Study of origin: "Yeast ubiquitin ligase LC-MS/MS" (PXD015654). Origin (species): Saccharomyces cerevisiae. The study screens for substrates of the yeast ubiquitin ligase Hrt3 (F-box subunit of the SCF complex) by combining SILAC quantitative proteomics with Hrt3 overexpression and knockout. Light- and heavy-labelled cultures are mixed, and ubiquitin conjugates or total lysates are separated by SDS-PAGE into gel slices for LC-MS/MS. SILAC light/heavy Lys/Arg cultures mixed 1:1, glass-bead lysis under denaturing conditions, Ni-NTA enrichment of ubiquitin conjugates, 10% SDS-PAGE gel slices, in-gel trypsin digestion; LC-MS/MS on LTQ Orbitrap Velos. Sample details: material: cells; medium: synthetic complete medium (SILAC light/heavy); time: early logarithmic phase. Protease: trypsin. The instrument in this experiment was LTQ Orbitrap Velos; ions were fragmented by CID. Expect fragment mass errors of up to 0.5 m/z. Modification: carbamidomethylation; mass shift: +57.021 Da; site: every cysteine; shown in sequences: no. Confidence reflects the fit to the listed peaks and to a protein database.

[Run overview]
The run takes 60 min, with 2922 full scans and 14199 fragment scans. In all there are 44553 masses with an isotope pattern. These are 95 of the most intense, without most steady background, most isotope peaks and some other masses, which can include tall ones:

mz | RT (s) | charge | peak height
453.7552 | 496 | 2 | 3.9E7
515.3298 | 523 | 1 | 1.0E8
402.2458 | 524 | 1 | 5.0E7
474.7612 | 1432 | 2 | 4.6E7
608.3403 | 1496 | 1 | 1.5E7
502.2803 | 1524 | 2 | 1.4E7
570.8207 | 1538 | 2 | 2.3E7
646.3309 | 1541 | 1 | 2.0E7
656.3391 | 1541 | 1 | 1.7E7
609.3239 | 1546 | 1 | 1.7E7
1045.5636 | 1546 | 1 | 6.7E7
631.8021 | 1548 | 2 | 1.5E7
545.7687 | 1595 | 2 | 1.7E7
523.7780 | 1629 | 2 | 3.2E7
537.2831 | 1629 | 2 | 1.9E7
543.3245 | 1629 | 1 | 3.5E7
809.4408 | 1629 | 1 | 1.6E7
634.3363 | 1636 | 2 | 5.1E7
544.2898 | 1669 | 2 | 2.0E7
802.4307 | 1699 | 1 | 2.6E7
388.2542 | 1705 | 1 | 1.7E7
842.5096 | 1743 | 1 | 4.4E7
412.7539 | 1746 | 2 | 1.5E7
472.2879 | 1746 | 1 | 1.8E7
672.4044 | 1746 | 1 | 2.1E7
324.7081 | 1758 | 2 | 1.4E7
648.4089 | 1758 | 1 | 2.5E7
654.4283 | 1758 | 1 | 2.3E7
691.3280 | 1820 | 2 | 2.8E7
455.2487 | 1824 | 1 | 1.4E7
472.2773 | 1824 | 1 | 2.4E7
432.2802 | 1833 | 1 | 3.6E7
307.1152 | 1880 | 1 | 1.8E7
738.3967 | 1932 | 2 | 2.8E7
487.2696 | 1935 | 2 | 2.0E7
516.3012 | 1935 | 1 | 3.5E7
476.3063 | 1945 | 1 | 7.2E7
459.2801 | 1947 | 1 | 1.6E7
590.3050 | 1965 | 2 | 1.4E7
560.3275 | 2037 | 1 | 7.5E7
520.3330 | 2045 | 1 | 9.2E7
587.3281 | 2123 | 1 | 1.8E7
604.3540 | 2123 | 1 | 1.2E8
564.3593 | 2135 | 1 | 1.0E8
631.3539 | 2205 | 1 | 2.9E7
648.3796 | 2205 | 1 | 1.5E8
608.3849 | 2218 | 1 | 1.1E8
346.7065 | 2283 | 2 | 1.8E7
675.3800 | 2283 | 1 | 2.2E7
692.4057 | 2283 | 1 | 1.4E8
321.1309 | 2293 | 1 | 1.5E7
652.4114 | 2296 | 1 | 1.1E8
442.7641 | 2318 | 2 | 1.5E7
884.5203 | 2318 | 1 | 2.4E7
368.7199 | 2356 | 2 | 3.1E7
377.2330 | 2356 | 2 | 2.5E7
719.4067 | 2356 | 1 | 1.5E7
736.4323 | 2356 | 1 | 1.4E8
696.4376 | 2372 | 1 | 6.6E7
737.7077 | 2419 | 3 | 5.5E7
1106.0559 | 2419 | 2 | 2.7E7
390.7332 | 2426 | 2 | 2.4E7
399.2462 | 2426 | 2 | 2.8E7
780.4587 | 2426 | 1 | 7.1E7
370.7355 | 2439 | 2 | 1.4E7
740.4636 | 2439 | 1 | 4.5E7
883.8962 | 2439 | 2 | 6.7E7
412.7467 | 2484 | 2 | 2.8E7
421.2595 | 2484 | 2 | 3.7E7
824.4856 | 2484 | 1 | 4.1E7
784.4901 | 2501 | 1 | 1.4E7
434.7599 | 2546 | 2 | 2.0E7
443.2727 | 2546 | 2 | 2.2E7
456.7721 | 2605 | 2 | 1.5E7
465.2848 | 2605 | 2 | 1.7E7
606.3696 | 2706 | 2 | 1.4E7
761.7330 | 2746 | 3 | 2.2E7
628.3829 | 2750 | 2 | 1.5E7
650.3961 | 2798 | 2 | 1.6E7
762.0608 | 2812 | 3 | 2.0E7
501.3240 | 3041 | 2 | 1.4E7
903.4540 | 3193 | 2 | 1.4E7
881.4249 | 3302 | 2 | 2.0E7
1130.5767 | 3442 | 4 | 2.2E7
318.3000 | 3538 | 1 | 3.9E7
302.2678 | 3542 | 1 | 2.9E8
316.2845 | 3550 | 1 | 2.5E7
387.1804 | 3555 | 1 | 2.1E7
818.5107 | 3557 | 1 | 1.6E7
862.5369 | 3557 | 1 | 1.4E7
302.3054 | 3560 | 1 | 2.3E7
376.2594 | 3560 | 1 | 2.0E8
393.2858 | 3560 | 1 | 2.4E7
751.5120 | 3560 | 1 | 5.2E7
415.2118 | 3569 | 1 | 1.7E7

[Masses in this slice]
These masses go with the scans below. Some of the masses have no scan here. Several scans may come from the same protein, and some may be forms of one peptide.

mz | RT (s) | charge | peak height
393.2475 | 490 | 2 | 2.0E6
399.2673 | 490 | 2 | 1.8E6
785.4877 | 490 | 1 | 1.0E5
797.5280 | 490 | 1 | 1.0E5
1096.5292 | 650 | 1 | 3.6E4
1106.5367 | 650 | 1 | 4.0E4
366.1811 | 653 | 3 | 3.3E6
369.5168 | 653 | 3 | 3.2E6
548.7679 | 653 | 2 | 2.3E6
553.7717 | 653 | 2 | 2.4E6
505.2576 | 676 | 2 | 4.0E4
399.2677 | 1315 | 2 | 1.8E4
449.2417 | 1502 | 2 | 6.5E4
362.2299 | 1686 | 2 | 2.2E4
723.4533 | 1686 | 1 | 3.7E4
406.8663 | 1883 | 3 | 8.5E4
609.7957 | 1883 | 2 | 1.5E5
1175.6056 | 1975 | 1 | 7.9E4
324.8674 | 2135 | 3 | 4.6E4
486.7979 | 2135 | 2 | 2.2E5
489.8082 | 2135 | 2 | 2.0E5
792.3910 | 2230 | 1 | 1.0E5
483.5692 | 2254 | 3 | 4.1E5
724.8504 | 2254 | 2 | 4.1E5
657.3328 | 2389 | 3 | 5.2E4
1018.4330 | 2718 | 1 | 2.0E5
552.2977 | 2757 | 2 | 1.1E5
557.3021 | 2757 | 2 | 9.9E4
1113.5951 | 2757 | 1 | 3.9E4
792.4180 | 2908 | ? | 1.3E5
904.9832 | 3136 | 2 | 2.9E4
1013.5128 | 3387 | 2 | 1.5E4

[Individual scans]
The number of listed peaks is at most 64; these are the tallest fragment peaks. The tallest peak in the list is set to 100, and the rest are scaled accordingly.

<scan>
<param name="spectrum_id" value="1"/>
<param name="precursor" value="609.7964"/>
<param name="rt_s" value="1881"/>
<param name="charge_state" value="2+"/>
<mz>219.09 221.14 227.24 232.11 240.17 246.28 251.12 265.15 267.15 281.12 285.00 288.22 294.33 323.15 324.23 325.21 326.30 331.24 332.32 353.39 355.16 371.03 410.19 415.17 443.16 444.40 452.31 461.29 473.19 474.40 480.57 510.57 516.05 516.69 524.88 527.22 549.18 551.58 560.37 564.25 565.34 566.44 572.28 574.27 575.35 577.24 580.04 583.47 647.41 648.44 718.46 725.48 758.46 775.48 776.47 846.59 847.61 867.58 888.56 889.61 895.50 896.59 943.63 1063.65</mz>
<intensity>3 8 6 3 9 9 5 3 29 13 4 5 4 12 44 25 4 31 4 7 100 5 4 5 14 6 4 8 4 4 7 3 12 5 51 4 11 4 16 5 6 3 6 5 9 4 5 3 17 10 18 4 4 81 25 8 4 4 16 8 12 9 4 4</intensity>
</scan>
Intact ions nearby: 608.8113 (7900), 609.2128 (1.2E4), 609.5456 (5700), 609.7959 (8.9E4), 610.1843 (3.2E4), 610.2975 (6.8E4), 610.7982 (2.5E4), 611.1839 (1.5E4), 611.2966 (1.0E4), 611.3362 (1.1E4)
Hits:
1) VACIGAWHPAH, near certain, 99%
Protein: Large ribosomal subunit protein uL3 (RPL3, P14126)
Fragment ions: 227.24 y2 | 324.23 y3 | 331.24 b3 | 461.29 y4 | 524.88 y9++ | 560.37 y10++ | 572.28 b6 | 647.41 y5 | 718.46 y6 | 758.46 b7 | 775.48 y7 | 776.47 y7 M+1 | 888.56 y8 | 889.61 y8 M+1 | 895.50 b8 | 896.59 b8 M+1 | 1063.65 b10

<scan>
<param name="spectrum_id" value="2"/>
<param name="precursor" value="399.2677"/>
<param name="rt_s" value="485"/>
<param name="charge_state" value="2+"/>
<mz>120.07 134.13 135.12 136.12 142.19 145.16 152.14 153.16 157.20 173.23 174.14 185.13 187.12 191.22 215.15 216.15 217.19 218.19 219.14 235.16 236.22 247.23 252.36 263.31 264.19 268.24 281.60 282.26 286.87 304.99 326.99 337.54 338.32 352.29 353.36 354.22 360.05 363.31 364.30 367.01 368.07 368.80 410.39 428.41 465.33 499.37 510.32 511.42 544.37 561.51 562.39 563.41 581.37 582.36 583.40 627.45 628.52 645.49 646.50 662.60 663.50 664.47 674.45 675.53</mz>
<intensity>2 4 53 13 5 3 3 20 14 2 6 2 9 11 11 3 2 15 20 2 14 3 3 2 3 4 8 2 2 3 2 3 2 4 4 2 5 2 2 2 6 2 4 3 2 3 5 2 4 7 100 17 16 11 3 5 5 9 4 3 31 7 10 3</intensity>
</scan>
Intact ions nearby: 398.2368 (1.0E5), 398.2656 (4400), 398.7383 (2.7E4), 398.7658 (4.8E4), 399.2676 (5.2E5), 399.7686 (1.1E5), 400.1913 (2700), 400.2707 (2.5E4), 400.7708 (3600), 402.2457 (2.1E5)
Hits:
1) K(+6)TPLAQK(+6), near certain, 99%
Protein: Large ribosomal subunit protein uL3 (RPL3, P14126)
Fragment ions: 135.12 y1-H2O | 153.16 y1 | 218.19 b2-H2O | 219.14 b2-NH3 | 236.22 b2 | 264.19 y2-NH3 | 352.29 y3 | 428.41 b4-H2O | 465.33 y4 | 499.37 b5-H2O | 562.39 y5 | 563.41 y5 M+1 | 627.45 b6-H2O | 628.52 b6-NH3 | 645.49 b6 | 663.50 y6 | 664.47 y6 M+1

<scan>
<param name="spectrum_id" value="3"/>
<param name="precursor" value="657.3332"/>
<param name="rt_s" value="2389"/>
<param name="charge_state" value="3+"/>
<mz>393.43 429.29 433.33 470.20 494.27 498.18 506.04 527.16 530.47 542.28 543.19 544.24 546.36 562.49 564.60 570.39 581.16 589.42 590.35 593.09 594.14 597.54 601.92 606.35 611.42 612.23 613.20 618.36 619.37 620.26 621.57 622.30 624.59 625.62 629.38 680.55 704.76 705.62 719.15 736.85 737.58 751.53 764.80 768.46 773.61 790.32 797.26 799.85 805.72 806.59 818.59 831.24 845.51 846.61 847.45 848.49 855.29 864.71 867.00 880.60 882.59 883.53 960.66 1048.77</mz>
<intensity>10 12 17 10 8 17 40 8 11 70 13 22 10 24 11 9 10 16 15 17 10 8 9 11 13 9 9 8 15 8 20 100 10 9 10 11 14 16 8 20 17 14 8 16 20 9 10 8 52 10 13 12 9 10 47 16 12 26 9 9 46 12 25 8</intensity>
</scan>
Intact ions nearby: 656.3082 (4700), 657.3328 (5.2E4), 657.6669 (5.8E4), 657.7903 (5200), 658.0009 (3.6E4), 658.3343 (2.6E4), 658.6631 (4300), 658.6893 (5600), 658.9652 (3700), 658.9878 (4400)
Hits:
1) GGFVHYGEIKNDFIM(ox)VK, near certain, 98%
Protein: Large ribosomal subunit protein uL3 (RPL3, P14126)
Fragment ions: 393.43 y3 | 498.18 b5 | 506.04 y8++ | 562.49 y9++ | 601.92 b11++ | 736.85 y12++ | 768.46 y6 | 805.72 y13++ | 847.45 b8 | 848.49 b8 M+1 | 855.29 y14++ | 882.59 y7 | 883.53 y7 M+1 | 960.66 b9

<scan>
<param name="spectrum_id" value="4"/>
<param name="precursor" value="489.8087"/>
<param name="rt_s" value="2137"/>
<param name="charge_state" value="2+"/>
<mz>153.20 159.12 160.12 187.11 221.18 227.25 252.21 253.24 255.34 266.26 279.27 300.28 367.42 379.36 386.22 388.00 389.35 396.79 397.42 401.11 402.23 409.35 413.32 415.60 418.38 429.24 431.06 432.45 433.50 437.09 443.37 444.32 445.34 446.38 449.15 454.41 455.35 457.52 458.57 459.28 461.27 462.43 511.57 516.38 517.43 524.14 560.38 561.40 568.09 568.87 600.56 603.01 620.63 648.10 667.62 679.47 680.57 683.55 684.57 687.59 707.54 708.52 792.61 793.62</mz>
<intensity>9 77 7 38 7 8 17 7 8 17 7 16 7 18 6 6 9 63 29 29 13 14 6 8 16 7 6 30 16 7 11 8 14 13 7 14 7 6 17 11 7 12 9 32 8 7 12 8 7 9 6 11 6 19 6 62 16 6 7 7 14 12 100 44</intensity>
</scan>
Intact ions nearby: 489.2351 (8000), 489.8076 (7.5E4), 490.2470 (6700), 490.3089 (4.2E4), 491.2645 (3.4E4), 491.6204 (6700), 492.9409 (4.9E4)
Hits:
1) SVLYHILK(+6), near certain, 99%
Protein: Partitioning protein REP1 (REP1, P03871)
Fragment ions: 153.20 y1 | 159.12 a2 | 187.11 b2 | 266.26 y2 | 300.28 b3 | 379.36 y3 | 396.79 y6++ | 445.34 b4-H2O | 516.38 y4 | 517.43 y4 M+1 | 679.47 y5 | 680.57 y5 M+1 | 792.61 y6 | 793.62 y6 M+1

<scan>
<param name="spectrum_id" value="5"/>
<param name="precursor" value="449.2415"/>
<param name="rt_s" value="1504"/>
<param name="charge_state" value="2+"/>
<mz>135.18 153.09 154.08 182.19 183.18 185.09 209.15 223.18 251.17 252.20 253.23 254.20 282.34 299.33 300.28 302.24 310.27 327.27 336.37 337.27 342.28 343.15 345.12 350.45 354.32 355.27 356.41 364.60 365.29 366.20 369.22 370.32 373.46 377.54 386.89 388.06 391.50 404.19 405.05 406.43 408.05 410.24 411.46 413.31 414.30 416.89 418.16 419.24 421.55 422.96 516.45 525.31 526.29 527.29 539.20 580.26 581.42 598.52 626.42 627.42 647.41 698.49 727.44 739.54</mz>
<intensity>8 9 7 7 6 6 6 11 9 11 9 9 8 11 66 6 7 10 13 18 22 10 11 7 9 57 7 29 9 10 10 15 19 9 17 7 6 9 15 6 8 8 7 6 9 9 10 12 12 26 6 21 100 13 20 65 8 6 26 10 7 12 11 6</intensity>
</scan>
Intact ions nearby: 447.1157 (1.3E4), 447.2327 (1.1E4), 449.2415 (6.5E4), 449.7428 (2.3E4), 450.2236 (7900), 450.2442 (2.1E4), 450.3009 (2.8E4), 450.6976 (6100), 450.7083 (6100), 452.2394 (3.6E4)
Hits:
1) QAATPEFK(+6), near certain, 99%
Protein: Serine hydroxymethyltransferase, cytosolic (SHM2, P37291)
Fragment ions: 135.18 y1-H2O | 153.09 y1 | 182.19 b2-H2O | 254.20 b3-NH3 | 282.34 y2-H2O | 300.28 y2 | 354.32 b4-H2O | 355.27 b4-NH3 | 356.41 b4-NH3 M+1 | 526.29 y4 | 527.29 y4 M+1 | 580.26 b6-H2O | 581.42 b6-H2O M+1 | 598.52 b6 | 698.49 y6 | 727.44 b7-H2O

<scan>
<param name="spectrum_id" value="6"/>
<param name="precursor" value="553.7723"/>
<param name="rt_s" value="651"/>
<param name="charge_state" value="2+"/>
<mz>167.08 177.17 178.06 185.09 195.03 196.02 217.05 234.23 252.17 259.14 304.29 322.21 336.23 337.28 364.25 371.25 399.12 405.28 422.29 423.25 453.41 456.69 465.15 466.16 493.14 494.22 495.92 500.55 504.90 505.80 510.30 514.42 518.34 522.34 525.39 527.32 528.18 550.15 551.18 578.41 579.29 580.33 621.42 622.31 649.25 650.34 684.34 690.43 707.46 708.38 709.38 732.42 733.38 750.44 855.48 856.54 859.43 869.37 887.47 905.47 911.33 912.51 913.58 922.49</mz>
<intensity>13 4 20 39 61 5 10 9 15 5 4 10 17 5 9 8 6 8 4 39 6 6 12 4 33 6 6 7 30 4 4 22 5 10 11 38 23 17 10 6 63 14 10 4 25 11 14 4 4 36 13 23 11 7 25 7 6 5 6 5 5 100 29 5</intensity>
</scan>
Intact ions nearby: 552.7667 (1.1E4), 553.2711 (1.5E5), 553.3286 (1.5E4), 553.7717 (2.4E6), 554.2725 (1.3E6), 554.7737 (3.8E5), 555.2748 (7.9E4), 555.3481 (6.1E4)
Hits:
1) GHGFEGVTHR(+10), near certain, 99%
Protein: Large ribosomal subunit protein uL3 (RPL3, P14126)
Fragment ions: 167.08 a2 | 177.17 b2-H2O | 178.06 b2-NH3 | 185.09 y1 | 195.03 b2 | 234.23 b3-H2O | 252.17 b3 | 322.21 y2 | 371.25 a4 | 399.12 b4 | 405.28 y3-H2O | 423.25 y3 | 510.30 b5-H2O | 522.34 y4 | 525.39 y9++ | 579.29 y5 | 580.33 y5 M+1 | 684.34 b7 | 690.43 y6-H2O | 708.38 y6 | 709.38 y6 M+1 | 855.48 y7 | 856.54 y7 M+1 | 912.51 y8 | 913.58 y8 M+1 | 922.49 b9

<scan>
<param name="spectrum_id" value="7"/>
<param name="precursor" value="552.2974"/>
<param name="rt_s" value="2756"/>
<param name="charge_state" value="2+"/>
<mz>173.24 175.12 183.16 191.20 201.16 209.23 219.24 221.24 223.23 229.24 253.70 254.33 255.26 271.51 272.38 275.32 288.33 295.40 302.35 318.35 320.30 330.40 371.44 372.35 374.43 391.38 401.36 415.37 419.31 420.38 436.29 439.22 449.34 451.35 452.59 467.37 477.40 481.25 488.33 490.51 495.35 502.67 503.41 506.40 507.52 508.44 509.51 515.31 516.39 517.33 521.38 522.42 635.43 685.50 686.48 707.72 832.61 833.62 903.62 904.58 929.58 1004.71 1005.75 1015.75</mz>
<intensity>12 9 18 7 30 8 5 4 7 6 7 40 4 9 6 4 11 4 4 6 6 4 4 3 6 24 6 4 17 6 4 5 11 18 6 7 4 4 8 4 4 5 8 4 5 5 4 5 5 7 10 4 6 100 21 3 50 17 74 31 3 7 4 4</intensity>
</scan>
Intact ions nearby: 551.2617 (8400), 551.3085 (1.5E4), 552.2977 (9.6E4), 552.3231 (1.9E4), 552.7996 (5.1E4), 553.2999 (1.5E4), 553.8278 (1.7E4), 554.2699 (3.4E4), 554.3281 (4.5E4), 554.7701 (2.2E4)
Hits:
1) VTAFFSYLR, near certain, 99%
Protein: Partitioning protein REP1 (REP1, P03871)
Fragment ions: 173.24 a2 | 175.12 y1 | 183.16 b2-H2O | 201.16 b2 | 254.33 b3-H2O | 288.33 y2 | 391.38 a4 | 401.36 b4-H2O | 419.31 b4 | 420.38 b4 M+1 | 451.35 y3 | 521.38 y4-NH3 | 522.42 y4-NH3 M+1 | 635.43 b6-H2O | 685.50 y5 | 686.48 y5 M+1 | 832.61 y6 | 833.62 y6 M+1 | 903.62 y7 | 904.58 y7 M+1 | 929.58 b8 | 1004.71 y8 | 1005.75 y8 M+1

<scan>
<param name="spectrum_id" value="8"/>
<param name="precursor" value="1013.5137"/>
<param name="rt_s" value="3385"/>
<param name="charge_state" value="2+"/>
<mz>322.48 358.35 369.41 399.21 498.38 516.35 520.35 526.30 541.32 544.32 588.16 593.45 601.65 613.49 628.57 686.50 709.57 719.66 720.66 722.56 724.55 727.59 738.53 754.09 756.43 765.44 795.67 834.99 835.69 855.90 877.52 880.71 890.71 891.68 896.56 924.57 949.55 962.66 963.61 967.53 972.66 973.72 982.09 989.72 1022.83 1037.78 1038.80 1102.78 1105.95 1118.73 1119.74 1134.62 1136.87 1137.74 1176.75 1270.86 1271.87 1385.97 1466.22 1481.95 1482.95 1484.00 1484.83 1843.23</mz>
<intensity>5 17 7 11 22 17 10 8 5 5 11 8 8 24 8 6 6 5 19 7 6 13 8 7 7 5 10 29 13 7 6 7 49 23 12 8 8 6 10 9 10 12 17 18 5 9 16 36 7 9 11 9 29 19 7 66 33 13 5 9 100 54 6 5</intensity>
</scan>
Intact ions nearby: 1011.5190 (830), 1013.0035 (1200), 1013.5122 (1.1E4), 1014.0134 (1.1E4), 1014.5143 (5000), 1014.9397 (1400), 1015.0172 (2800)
Hits:
1) ELDWPDPALVYNTIVDR(+10), near certain, 99%
Protein: Partitioning protein REP1 (REP1, P03871)
Fragment ions: 358.35 b3 | 399.21 y3 | 516.35 a4 | 526.30 b4-H2O | 544.32 b4 | 613.49 y5 | 709.57 y6-H2O | 727.59 y6 | 738.53 b6-H2O | 756.43 b6 | 834.99 y14++ | 890.71 y7 | 891.68 y7 M+1 | 896.56 a8 | 924.57 b8 | 972.66 y8-NH3 | 989.72 y8 | 1037.78 b9 | 1102.78 y9 | 1118.73 b10-H2O | 1136.87 b10 | 1137.74 b10 M+1 | 1270.86 y11 | 1271.87 y11 M+1 | 1385.97 y12 | 1482.95 y13 | 1484.00 y13 M+1

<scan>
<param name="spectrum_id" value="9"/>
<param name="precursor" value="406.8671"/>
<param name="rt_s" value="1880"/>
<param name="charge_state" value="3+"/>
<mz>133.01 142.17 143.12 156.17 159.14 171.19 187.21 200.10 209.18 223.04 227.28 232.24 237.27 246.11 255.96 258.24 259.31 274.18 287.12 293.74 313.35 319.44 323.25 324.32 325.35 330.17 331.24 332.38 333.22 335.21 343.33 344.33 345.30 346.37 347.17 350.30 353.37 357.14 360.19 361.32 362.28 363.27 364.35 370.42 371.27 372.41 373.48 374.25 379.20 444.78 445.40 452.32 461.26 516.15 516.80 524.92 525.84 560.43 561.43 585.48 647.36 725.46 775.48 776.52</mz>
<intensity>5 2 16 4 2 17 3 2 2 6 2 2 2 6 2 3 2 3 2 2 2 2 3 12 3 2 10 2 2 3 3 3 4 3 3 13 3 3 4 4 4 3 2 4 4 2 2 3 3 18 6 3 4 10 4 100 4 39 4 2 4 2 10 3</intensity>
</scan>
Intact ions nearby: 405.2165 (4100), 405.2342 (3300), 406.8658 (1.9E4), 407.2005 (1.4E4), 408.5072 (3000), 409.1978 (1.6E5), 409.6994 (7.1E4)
The same neutral mass as scan 1, at another charge and at about the same time. Recurring here: scan 1's b3, y4, y5, y7, y9++ and y10++.
Hits:
1) VACIGAWHPAH, near certain, 99%
Protein: Large ribosomal subunit protein uL3 (RPL3, P14126)
Fragment ions: 143.12 a2 | 156.17 y1 | 159.14 immonium W | 171.19 b2 | 324.32 y3 or y5++ | 331.24 b3 | 350.30 y9+++ | 444.78 y8++ | 461.26 y4 | 524.92 y9++ | 560.43 y10++ | 647.36 y5 | 775.48 y7 | 776.52 y7 M+1

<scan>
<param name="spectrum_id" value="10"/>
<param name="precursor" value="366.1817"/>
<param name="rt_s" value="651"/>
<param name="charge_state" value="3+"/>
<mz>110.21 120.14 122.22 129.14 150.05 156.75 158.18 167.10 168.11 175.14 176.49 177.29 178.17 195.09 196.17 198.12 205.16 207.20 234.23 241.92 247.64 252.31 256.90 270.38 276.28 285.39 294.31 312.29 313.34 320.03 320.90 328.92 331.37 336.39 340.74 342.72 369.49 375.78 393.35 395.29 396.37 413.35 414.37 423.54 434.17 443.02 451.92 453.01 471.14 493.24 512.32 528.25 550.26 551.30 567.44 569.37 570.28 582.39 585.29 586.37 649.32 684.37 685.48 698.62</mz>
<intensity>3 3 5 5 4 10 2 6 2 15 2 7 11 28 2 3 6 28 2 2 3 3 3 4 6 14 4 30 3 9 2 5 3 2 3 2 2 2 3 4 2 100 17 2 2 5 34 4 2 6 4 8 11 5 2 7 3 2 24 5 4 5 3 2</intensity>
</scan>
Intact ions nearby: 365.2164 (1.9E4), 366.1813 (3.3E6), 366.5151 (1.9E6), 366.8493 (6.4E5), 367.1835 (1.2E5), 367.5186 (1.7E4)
Relative to scan 6, this peptide measures about 10.01 Da lighter. The peaks in common include scan 6's b2 and b7. Moved by the same mass: that scan's y1 to 175.14, y2 to 312.29, y3 to 413.35, y4 to 512.32, y5 to 569.37.
Hits:
1) GHGFEGVTHR, near certain, 99%
Protein: Large ribosomal subunit protein uL3 (RPL3, P14126)
Fragment ions: 110.21 immonium H | 120.14 immonium F | 156.75 y2++ | 167.10 a2 | 175.14 y1 | 195.09 b2 | 207.20 y3++ | 285.39 y5++ | 312.29 y2 | 342.72 b7++ | 393.35 b8++ | 395.29 y3-H2O | 413.35 y3 | 414.37 y3 M+1 | 451.92 y8++ | 512.32 y4 | 528.25 b5 | 569.37 y5 | 570.28 y5 M+1 | 585.29 b6 | 586.37 b6 M+1 | 684.37 b7 | 685.48 b7 M+1

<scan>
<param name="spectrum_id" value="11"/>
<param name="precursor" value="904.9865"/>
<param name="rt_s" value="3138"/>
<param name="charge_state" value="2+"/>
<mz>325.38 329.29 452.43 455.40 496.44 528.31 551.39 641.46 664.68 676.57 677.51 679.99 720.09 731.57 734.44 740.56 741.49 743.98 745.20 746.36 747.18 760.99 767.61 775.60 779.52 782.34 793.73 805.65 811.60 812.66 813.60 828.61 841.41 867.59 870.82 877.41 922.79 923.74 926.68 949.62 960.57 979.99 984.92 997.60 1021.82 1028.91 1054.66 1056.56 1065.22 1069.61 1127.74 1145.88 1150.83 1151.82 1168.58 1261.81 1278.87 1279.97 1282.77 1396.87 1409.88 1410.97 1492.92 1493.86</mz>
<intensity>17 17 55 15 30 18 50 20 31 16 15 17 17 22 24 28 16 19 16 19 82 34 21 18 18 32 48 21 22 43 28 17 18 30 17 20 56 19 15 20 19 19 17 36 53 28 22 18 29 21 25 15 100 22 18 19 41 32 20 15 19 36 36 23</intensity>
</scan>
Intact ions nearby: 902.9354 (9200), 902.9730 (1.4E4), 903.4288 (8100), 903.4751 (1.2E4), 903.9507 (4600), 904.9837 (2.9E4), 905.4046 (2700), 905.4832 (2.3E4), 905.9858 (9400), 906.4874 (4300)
Hits:
1) LASQMQEVEEIVWLK(+6), near certain, 99%
Protein: Ribosome assembly protein SQT1 (SQT1, P35184)
Fragment ions: 452.43 y3 | 551.39 y4 | 641.46 b6-H2O | 664.68 y5 | 793.73 y6 | 922.79 y7 | 923.74 y7 M+1 | 1021.82 y8 | 1127.74 b10-H2O | 1150.83 y9 | 1151.82 y9 M+1 | 1261.81 y10-NH3 | 1278.87 y10 | 1279.97 y10 M+1 | 1409.88 y11

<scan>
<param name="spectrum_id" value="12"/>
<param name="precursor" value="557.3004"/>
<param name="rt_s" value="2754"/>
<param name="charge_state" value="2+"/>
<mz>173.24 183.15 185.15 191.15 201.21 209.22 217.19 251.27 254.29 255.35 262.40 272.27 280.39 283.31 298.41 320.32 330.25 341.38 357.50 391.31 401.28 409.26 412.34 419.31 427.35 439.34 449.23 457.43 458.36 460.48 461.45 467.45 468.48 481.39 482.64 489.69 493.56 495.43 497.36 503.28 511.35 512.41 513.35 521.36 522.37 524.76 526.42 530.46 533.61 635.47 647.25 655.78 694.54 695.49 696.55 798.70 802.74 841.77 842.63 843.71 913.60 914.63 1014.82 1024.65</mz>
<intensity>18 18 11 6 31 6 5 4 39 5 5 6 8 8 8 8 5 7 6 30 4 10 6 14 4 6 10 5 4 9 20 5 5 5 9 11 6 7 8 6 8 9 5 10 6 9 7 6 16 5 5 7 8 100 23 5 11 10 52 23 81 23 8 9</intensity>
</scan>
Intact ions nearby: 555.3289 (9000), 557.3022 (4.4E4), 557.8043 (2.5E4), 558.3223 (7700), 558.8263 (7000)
Compared with scan 7, the neutral mass is about 10.01 Da heavier. Shared peaks include scan 7's b2 and b4. Moved by the same mass: scan 7's y1 to 185.15, y2 to 298.41, y3 to 461.45, y5 to 695.49, y6 to 842.63.
Hits:
1) VTAFFSYLR(+10), near certain, 99%
Protein: Partitioning protein REP1 (REP1, P03871)
Fragment ions: 173.24 a2 | 183.15 b2-H2O | 185.15 y1 | 201.21 b2 | 254.29 b3-H2O | 272.27 b3 | 280.39 y2-H2O | 298.41 y2 | 391.31 a4 | 401.28 b4-H2O | 419.31 b4 | 457.43 y7++ | 461.45 y3 | 530.46 y4-H2O | 635.47 b6-H2O | 695.49 y5 | 696.55 y5 M+1 | 842.63 y6 | 843.71 y6 M+1 | 913.60 y7 | 914.63 y7 M+1

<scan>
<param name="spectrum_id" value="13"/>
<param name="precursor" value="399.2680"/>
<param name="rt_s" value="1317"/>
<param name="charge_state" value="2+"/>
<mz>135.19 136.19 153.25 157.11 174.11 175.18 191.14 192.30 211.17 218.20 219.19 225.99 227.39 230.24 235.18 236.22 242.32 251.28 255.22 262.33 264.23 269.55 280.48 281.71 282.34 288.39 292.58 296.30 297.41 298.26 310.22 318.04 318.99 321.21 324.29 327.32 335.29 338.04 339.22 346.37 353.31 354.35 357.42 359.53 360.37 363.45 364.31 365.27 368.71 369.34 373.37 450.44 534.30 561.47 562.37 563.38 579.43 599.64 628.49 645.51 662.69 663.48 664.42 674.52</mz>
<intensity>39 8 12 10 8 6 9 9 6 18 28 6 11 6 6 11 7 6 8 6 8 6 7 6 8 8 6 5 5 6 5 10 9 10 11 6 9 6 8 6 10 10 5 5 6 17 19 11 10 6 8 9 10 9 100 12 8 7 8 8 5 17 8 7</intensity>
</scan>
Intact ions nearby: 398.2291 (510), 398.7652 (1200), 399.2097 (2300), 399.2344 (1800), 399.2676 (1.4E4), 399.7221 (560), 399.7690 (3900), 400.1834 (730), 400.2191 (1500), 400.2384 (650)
Same precursor as scan 2, but 14 min later. Shared peaks include scan 2's b2, b6, y1, y5 and y6.
Hits:
1) K(+6)TPLAQK(+6), very likely, 95%
Protein: Large ribosomal subunit protein uL3 (RPL3, P14126)
Fragment ions: 135.19 y1-H2O | 153.25 y1 | 218.20 b2-H2O | 219.19 b2-NH3 | 236.22 b2 | 264.23 y2-NH3 | 335.29 y3-NH3 | 562.37 y5 | 563.38 y5 M+1 | 628.49 b6-NH3 | 645.51 b6 | 663.48 y6 | 664.42 y6 M+1

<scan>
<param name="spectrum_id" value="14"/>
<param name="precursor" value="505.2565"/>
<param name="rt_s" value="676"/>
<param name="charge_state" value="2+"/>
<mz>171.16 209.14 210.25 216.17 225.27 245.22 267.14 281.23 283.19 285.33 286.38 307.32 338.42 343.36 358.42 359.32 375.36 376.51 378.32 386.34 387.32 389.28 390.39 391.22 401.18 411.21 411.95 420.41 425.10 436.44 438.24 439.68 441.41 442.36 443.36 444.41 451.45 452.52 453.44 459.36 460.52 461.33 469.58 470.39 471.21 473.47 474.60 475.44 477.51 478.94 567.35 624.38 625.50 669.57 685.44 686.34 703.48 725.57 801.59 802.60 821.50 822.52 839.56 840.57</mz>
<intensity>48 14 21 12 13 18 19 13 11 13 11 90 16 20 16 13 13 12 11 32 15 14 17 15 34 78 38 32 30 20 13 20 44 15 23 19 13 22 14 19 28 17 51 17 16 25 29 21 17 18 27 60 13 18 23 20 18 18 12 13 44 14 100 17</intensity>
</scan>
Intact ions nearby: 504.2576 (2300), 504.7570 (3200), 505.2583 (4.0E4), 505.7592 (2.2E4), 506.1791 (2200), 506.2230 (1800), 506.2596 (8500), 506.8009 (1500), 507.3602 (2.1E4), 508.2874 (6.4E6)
Hits:
1) AVNTGMEPGK(+6), near certain, 99%
Protein: Large ribosomal subunit protein uL10 (RPP0, P05317)
Fragment ions: 171.16 b2 | 210.25 y2 | 285.33 b3 | 307.32 y3 | 386.34 b4 | 420.41 y8++ | 436.44 y4 | 443.36 b5 | 567.35 y5 | 624.38 y6 | 625.50 y6 M+1 | 685.44 b7-H2O | 703.48 b7 | 725.57 y7 | 839.56 y8 | 840.57 y8 M+1

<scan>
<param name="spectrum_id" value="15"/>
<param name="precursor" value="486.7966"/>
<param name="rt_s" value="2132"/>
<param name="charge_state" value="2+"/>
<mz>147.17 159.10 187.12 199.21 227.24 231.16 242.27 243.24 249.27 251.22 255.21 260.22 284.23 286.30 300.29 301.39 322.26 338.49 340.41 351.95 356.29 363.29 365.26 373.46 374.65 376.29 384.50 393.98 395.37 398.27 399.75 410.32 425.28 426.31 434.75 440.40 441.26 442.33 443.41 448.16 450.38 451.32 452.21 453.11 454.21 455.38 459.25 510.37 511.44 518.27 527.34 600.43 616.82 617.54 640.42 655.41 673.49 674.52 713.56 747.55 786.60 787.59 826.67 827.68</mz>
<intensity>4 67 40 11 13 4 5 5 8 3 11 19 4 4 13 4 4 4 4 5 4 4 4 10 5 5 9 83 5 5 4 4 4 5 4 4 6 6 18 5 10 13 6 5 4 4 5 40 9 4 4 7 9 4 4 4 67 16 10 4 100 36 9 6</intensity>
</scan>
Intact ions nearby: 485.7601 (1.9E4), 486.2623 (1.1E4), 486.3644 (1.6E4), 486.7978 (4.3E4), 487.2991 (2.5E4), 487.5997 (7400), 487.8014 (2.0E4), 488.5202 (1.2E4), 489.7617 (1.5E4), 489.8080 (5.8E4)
Against scan 4, this peptide measures about 6.02 Da lighter. The peaks in common include scan 4's b2 and b3. Shifted by that mass: scan 4's y1 to 147.17, y2 to 260.22, y3 to 373.46, y4 to 510.37, y5 to 673.49.
Hits:
1) SVLYHILK, near certain, 99%
Protein: Partitioning protein REP1 (REP1, P03871)
Fragment ions: 147.17 y1 | 159.10 a2 | 187.12 b2 | 242.27 y2-H2O | 260.22 y2 | 300.29 b3 | 373.46 y3 | 393.98 y6++ | 443.41 y7++ | 510.37 y4 | 511.44 y4 M+1 | 600.43 b5 | 673.49 y5 | 674.52 y5 M+1 | 713.56 b6 | 786.60 y6 | 787.59 y6 M+1 | 826.67 b7

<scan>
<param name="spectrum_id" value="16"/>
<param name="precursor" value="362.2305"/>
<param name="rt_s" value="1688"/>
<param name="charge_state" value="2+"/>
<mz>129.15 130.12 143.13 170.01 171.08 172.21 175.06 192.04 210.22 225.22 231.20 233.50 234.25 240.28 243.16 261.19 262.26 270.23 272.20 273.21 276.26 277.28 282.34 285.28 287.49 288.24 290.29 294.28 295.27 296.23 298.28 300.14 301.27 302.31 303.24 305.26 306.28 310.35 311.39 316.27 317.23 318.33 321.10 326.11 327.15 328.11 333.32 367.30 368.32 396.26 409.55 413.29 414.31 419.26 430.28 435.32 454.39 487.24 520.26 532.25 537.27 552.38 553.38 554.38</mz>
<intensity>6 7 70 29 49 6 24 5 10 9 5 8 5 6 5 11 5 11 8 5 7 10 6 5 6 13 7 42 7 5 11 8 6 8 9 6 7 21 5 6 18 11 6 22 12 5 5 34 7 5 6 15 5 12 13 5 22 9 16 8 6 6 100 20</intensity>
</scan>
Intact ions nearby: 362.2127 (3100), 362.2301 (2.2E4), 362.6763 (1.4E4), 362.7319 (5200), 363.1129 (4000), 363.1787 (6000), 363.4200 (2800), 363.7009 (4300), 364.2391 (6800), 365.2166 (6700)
Hits:
1) AVVLMGK(+6), very likely, 90%
Protein: Large ribosomal subunit protein uL10 (RPP0, P05317)
Fragment ions: 143.13 a2 | 171.08 b2 | 210.22 y2 | 270.23 b3 | 277.28 y5++ | 454.39 y4 | 553.38 y5 | 554.38 y5 M+1

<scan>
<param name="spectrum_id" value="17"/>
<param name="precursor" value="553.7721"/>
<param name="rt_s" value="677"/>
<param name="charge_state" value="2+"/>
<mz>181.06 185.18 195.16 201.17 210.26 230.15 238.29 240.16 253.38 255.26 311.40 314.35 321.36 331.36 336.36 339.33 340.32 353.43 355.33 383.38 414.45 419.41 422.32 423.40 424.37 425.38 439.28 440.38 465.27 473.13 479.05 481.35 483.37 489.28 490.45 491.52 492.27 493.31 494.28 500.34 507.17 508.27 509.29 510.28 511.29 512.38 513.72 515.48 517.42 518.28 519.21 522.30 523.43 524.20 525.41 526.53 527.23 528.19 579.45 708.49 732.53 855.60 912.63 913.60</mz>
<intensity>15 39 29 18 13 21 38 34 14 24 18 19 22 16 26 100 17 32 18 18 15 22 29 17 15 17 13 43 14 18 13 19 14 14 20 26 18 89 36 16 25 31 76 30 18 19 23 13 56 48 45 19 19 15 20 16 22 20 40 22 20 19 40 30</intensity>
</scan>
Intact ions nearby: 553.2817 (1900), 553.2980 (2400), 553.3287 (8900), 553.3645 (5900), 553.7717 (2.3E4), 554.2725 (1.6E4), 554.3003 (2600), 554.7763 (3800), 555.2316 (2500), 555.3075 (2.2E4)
The same precursor as scan 6 and at about the same time. The peaks in common include that scan's b2, y1, y4, y5, y6, y7, y8 and y9++.
Hits:
1) GHGFEGVTHR(+10), near certain, 99%
Protein: Large ribosomal subunit protein uL3 (RPL3, P14126)
Fragment ions: 185.18 y1 | 195.16 b2 | 500.34 a5 | 522.30 y4 | 525.41 y9++ | 579.45 y5 | 708.49 y6 | 855.60 y7 | 912.63 y8 | 913.60 y8 M+1

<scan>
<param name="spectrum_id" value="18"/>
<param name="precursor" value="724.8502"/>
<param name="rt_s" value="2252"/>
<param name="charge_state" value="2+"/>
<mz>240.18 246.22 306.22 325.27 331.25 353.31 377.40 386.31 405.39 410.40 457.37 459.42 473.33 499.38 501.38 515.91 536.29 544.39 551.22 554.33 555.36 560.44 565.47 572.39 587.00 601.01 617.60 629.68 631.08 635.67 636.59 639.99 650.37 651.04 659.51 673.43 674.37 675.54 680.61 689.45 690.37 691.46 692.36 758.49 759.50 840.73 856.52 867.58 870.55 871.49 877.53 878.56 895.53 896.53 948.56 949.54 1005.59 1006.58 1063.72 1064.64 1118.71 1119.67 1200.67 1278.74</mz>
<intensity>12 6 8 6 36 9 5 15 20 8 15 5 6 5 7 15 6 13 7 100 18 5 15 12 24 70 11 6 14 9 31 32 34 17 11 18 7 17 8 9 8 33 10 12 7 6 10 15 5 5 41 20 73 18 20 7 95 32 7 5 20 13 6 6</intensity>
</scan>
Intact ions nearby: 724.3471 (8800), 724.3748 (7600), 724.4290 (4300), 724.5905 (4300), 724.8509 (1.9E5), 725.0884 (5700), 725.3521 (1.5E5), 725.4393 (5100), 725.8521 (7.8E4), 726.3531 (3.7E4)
Compared with scan 9, the neutral mass is about 230.11 Da heavier. Recurring here: that scan's b3. Shifted by that mass, divided by the ion's charge: that scan's y1 to 386.31 (y3 here), y4 to 691.46 (y6 here), y5 to 877.53 (y7 here), y7 to 1005.59 (y9 here), y9++ to 639.99 (y11++ here).
Hits:
1) VACIGAWHPAHVM, near certain, 99%
Protein: Large ribosomal subunit protein uL3 (RPL3, P14126)
Fragment ions: 331.25 b3 | 386.31 y3 | 457.37 y4 | 473.33 a5 | 501.38 b5 | 536.29 y5-H2O | 544.39 a6 | 554.33 y5 | 555.36 y5 M+1 | 572.39 b6 | 601.01 b11++ | 639.99 y11++ | 650.37 b12++ | 673.43 y6-H2O | 674.37 y6-H2O M+1 | 675.54 y12++ | 691.46 y6 | 692.36 y6 M+1 | 758.49 b7 | 759.50 b7 M+1 | 867.58 a8 | 877.53 y7 | 878.56 y7 M+1 | 895.53 b8 | 896.53 b8 M+1 | 948.56 y8 | 949.54 y8 M+1 | 1005.59 y9 | 1006.58 y9 M+1 | 1063.72 b10 | 1064.64 b10 M+1 | 1118.71 y10 | 1119.67 y10 M+1 | 1200.67 b11 | 1278.74 y11

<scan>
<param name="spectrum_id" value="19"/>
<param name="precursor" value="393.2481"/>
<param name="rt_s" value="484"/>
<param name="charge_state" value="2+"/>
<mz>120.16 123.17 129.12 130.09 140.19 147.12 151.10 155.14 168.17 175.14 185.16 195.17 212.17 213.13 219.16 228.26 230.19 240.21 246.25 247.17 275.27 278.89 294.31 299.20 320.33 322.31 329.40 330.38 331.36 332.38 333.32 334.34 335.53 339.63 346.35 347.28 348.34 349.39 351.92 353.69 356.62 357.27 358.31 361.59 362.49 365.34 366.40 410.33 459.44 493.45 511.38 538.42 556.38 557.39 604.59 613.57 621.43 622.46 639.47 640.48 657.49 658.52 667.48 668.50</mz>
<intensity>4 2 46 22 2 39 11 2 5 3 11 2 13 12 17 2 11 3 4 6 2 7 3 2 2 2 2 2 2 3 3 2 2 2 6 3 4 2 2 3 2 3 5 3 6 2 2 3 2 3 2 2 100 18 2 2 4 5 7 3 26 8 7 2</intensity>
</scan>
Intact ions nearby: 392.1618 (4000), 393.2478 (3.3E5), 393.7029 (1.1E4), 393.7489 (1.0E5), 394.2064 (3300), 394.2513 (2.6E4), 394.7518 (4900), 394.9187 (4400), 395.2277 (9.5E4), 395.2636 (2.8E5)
Hits:
1) KTPLAQK, near certain, 99%
Protein: Large ribosomal subunit protein uL3 (RPL3, P14126)
Fragment ions: 129.12 y1-H2O | 147.12 y1 | 212.17 b2-H2O | 230.19 b2 | 275.27 y2 | 299.20 a3 | 346.35 y3 | 493.45 b5-H2O | 511.38 b5 | 538.42 y5-H2O | 556.38 y5 | 557.39 y5 M+1 | 621.43 b6-H2O | 622.46 b6-NH3 | 657.49 y6 | 658.52 y6 M+1

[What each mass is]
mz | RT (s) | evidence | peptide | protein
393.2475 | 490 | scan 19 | KTPLAQK | RPL3
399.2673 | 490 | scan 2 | K(+6)TPLAQK(+6) | RPL3
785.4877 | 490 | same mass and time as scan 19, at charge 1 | KTPLAQK | RPL3
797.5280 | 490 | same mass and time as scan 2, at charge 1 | K(+6)TPLAQK(+6) | RPL3
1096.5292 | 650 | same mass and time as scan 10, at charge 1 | GHGFEGVTHR | RPL3
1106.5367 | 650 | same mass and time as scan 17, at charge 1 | GHGFEGVTHR(+10) | RPL3
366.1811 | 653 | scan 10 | GHGFEGVTHR | RPL3
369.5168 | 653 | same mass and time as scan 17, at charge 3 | GHGFEGVTHR(+10) | RPL3
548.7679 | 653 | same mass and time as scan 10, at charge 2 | GHGFEGVTHR | RPL3
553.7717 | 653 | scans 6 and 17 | GHGFEGVTHR(+10) | RPL3
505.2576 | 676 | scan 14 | AVNTGMEPGK(+6) | RPP0
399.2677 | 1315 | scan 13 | K(+6)TPLAQK(+6) | RPL3
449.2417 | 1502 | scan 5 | QAATPEFK(+6) | SHM2
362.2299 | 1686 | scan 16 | AVVLMGK(+6) | RPP0
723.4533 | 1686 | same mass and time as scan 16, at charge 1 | AVVLMGK(+6) | RPP0
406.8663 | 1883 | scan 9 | VACIGAWHPAH | RPL3
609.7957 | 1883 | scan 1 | VACIGAWHPAH | RPL3
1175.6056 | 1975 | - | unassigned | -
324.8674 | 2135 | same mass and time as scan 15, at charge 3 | SVLYHILK | REP1
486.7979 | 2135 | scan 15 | SVLYHILK | REP1
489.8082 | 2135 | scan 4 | SVLYHILK(+6) | REP1
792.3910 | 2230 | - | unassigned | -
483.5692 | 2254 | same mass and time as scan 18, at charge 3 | VACIGAWHPAHVM | RPL3
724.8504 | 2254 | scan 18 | VACIGAWHPAHVM | RPL3
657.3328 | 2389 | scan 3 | GGFVHYGEIKNDFIM(ox)VK | RPL3
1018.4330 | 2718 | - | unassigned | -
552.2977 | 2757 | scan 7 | VTAFFSYLR | REP1
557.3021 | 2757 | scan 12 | VTAFFSYLR(+10) | REP1
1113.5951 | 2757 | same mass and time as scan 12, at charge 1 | VTAFFSYLR(+10) | REP1
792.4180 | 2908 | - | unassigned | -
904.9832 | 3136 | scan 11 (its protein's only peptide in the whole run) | LASQMQEVEEIVWLK(+6) | SQT1 (rests on one peptide)
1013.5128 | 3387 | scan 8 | ELDWPDPALVYNTIVDR(+10) | REP1

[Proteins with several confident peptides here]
- Scans 1, 2, 3, 6, 9, 10, 13, 17, 18 and 19: 5 peptides of Large ribosomal subunit protein uL3 (RPL3, P14126). These scans cover residues 168-174, 223-232, 249-261 and 309-325 of its 387 residues.
- Scans 4, 7, 8, 12 and 15: 3 peptides of Partitioning protein REP1 (REP1, P03871). These scans cover residues 69-85, 147-155 and 298-305 of its 373 residues.
- Scans 14 and 16: 2 peptides of Large ribosomal subunit protein uL10 (RPP0, P05317). These scans cover residues 49-55 and 123-132 of its 312 residues.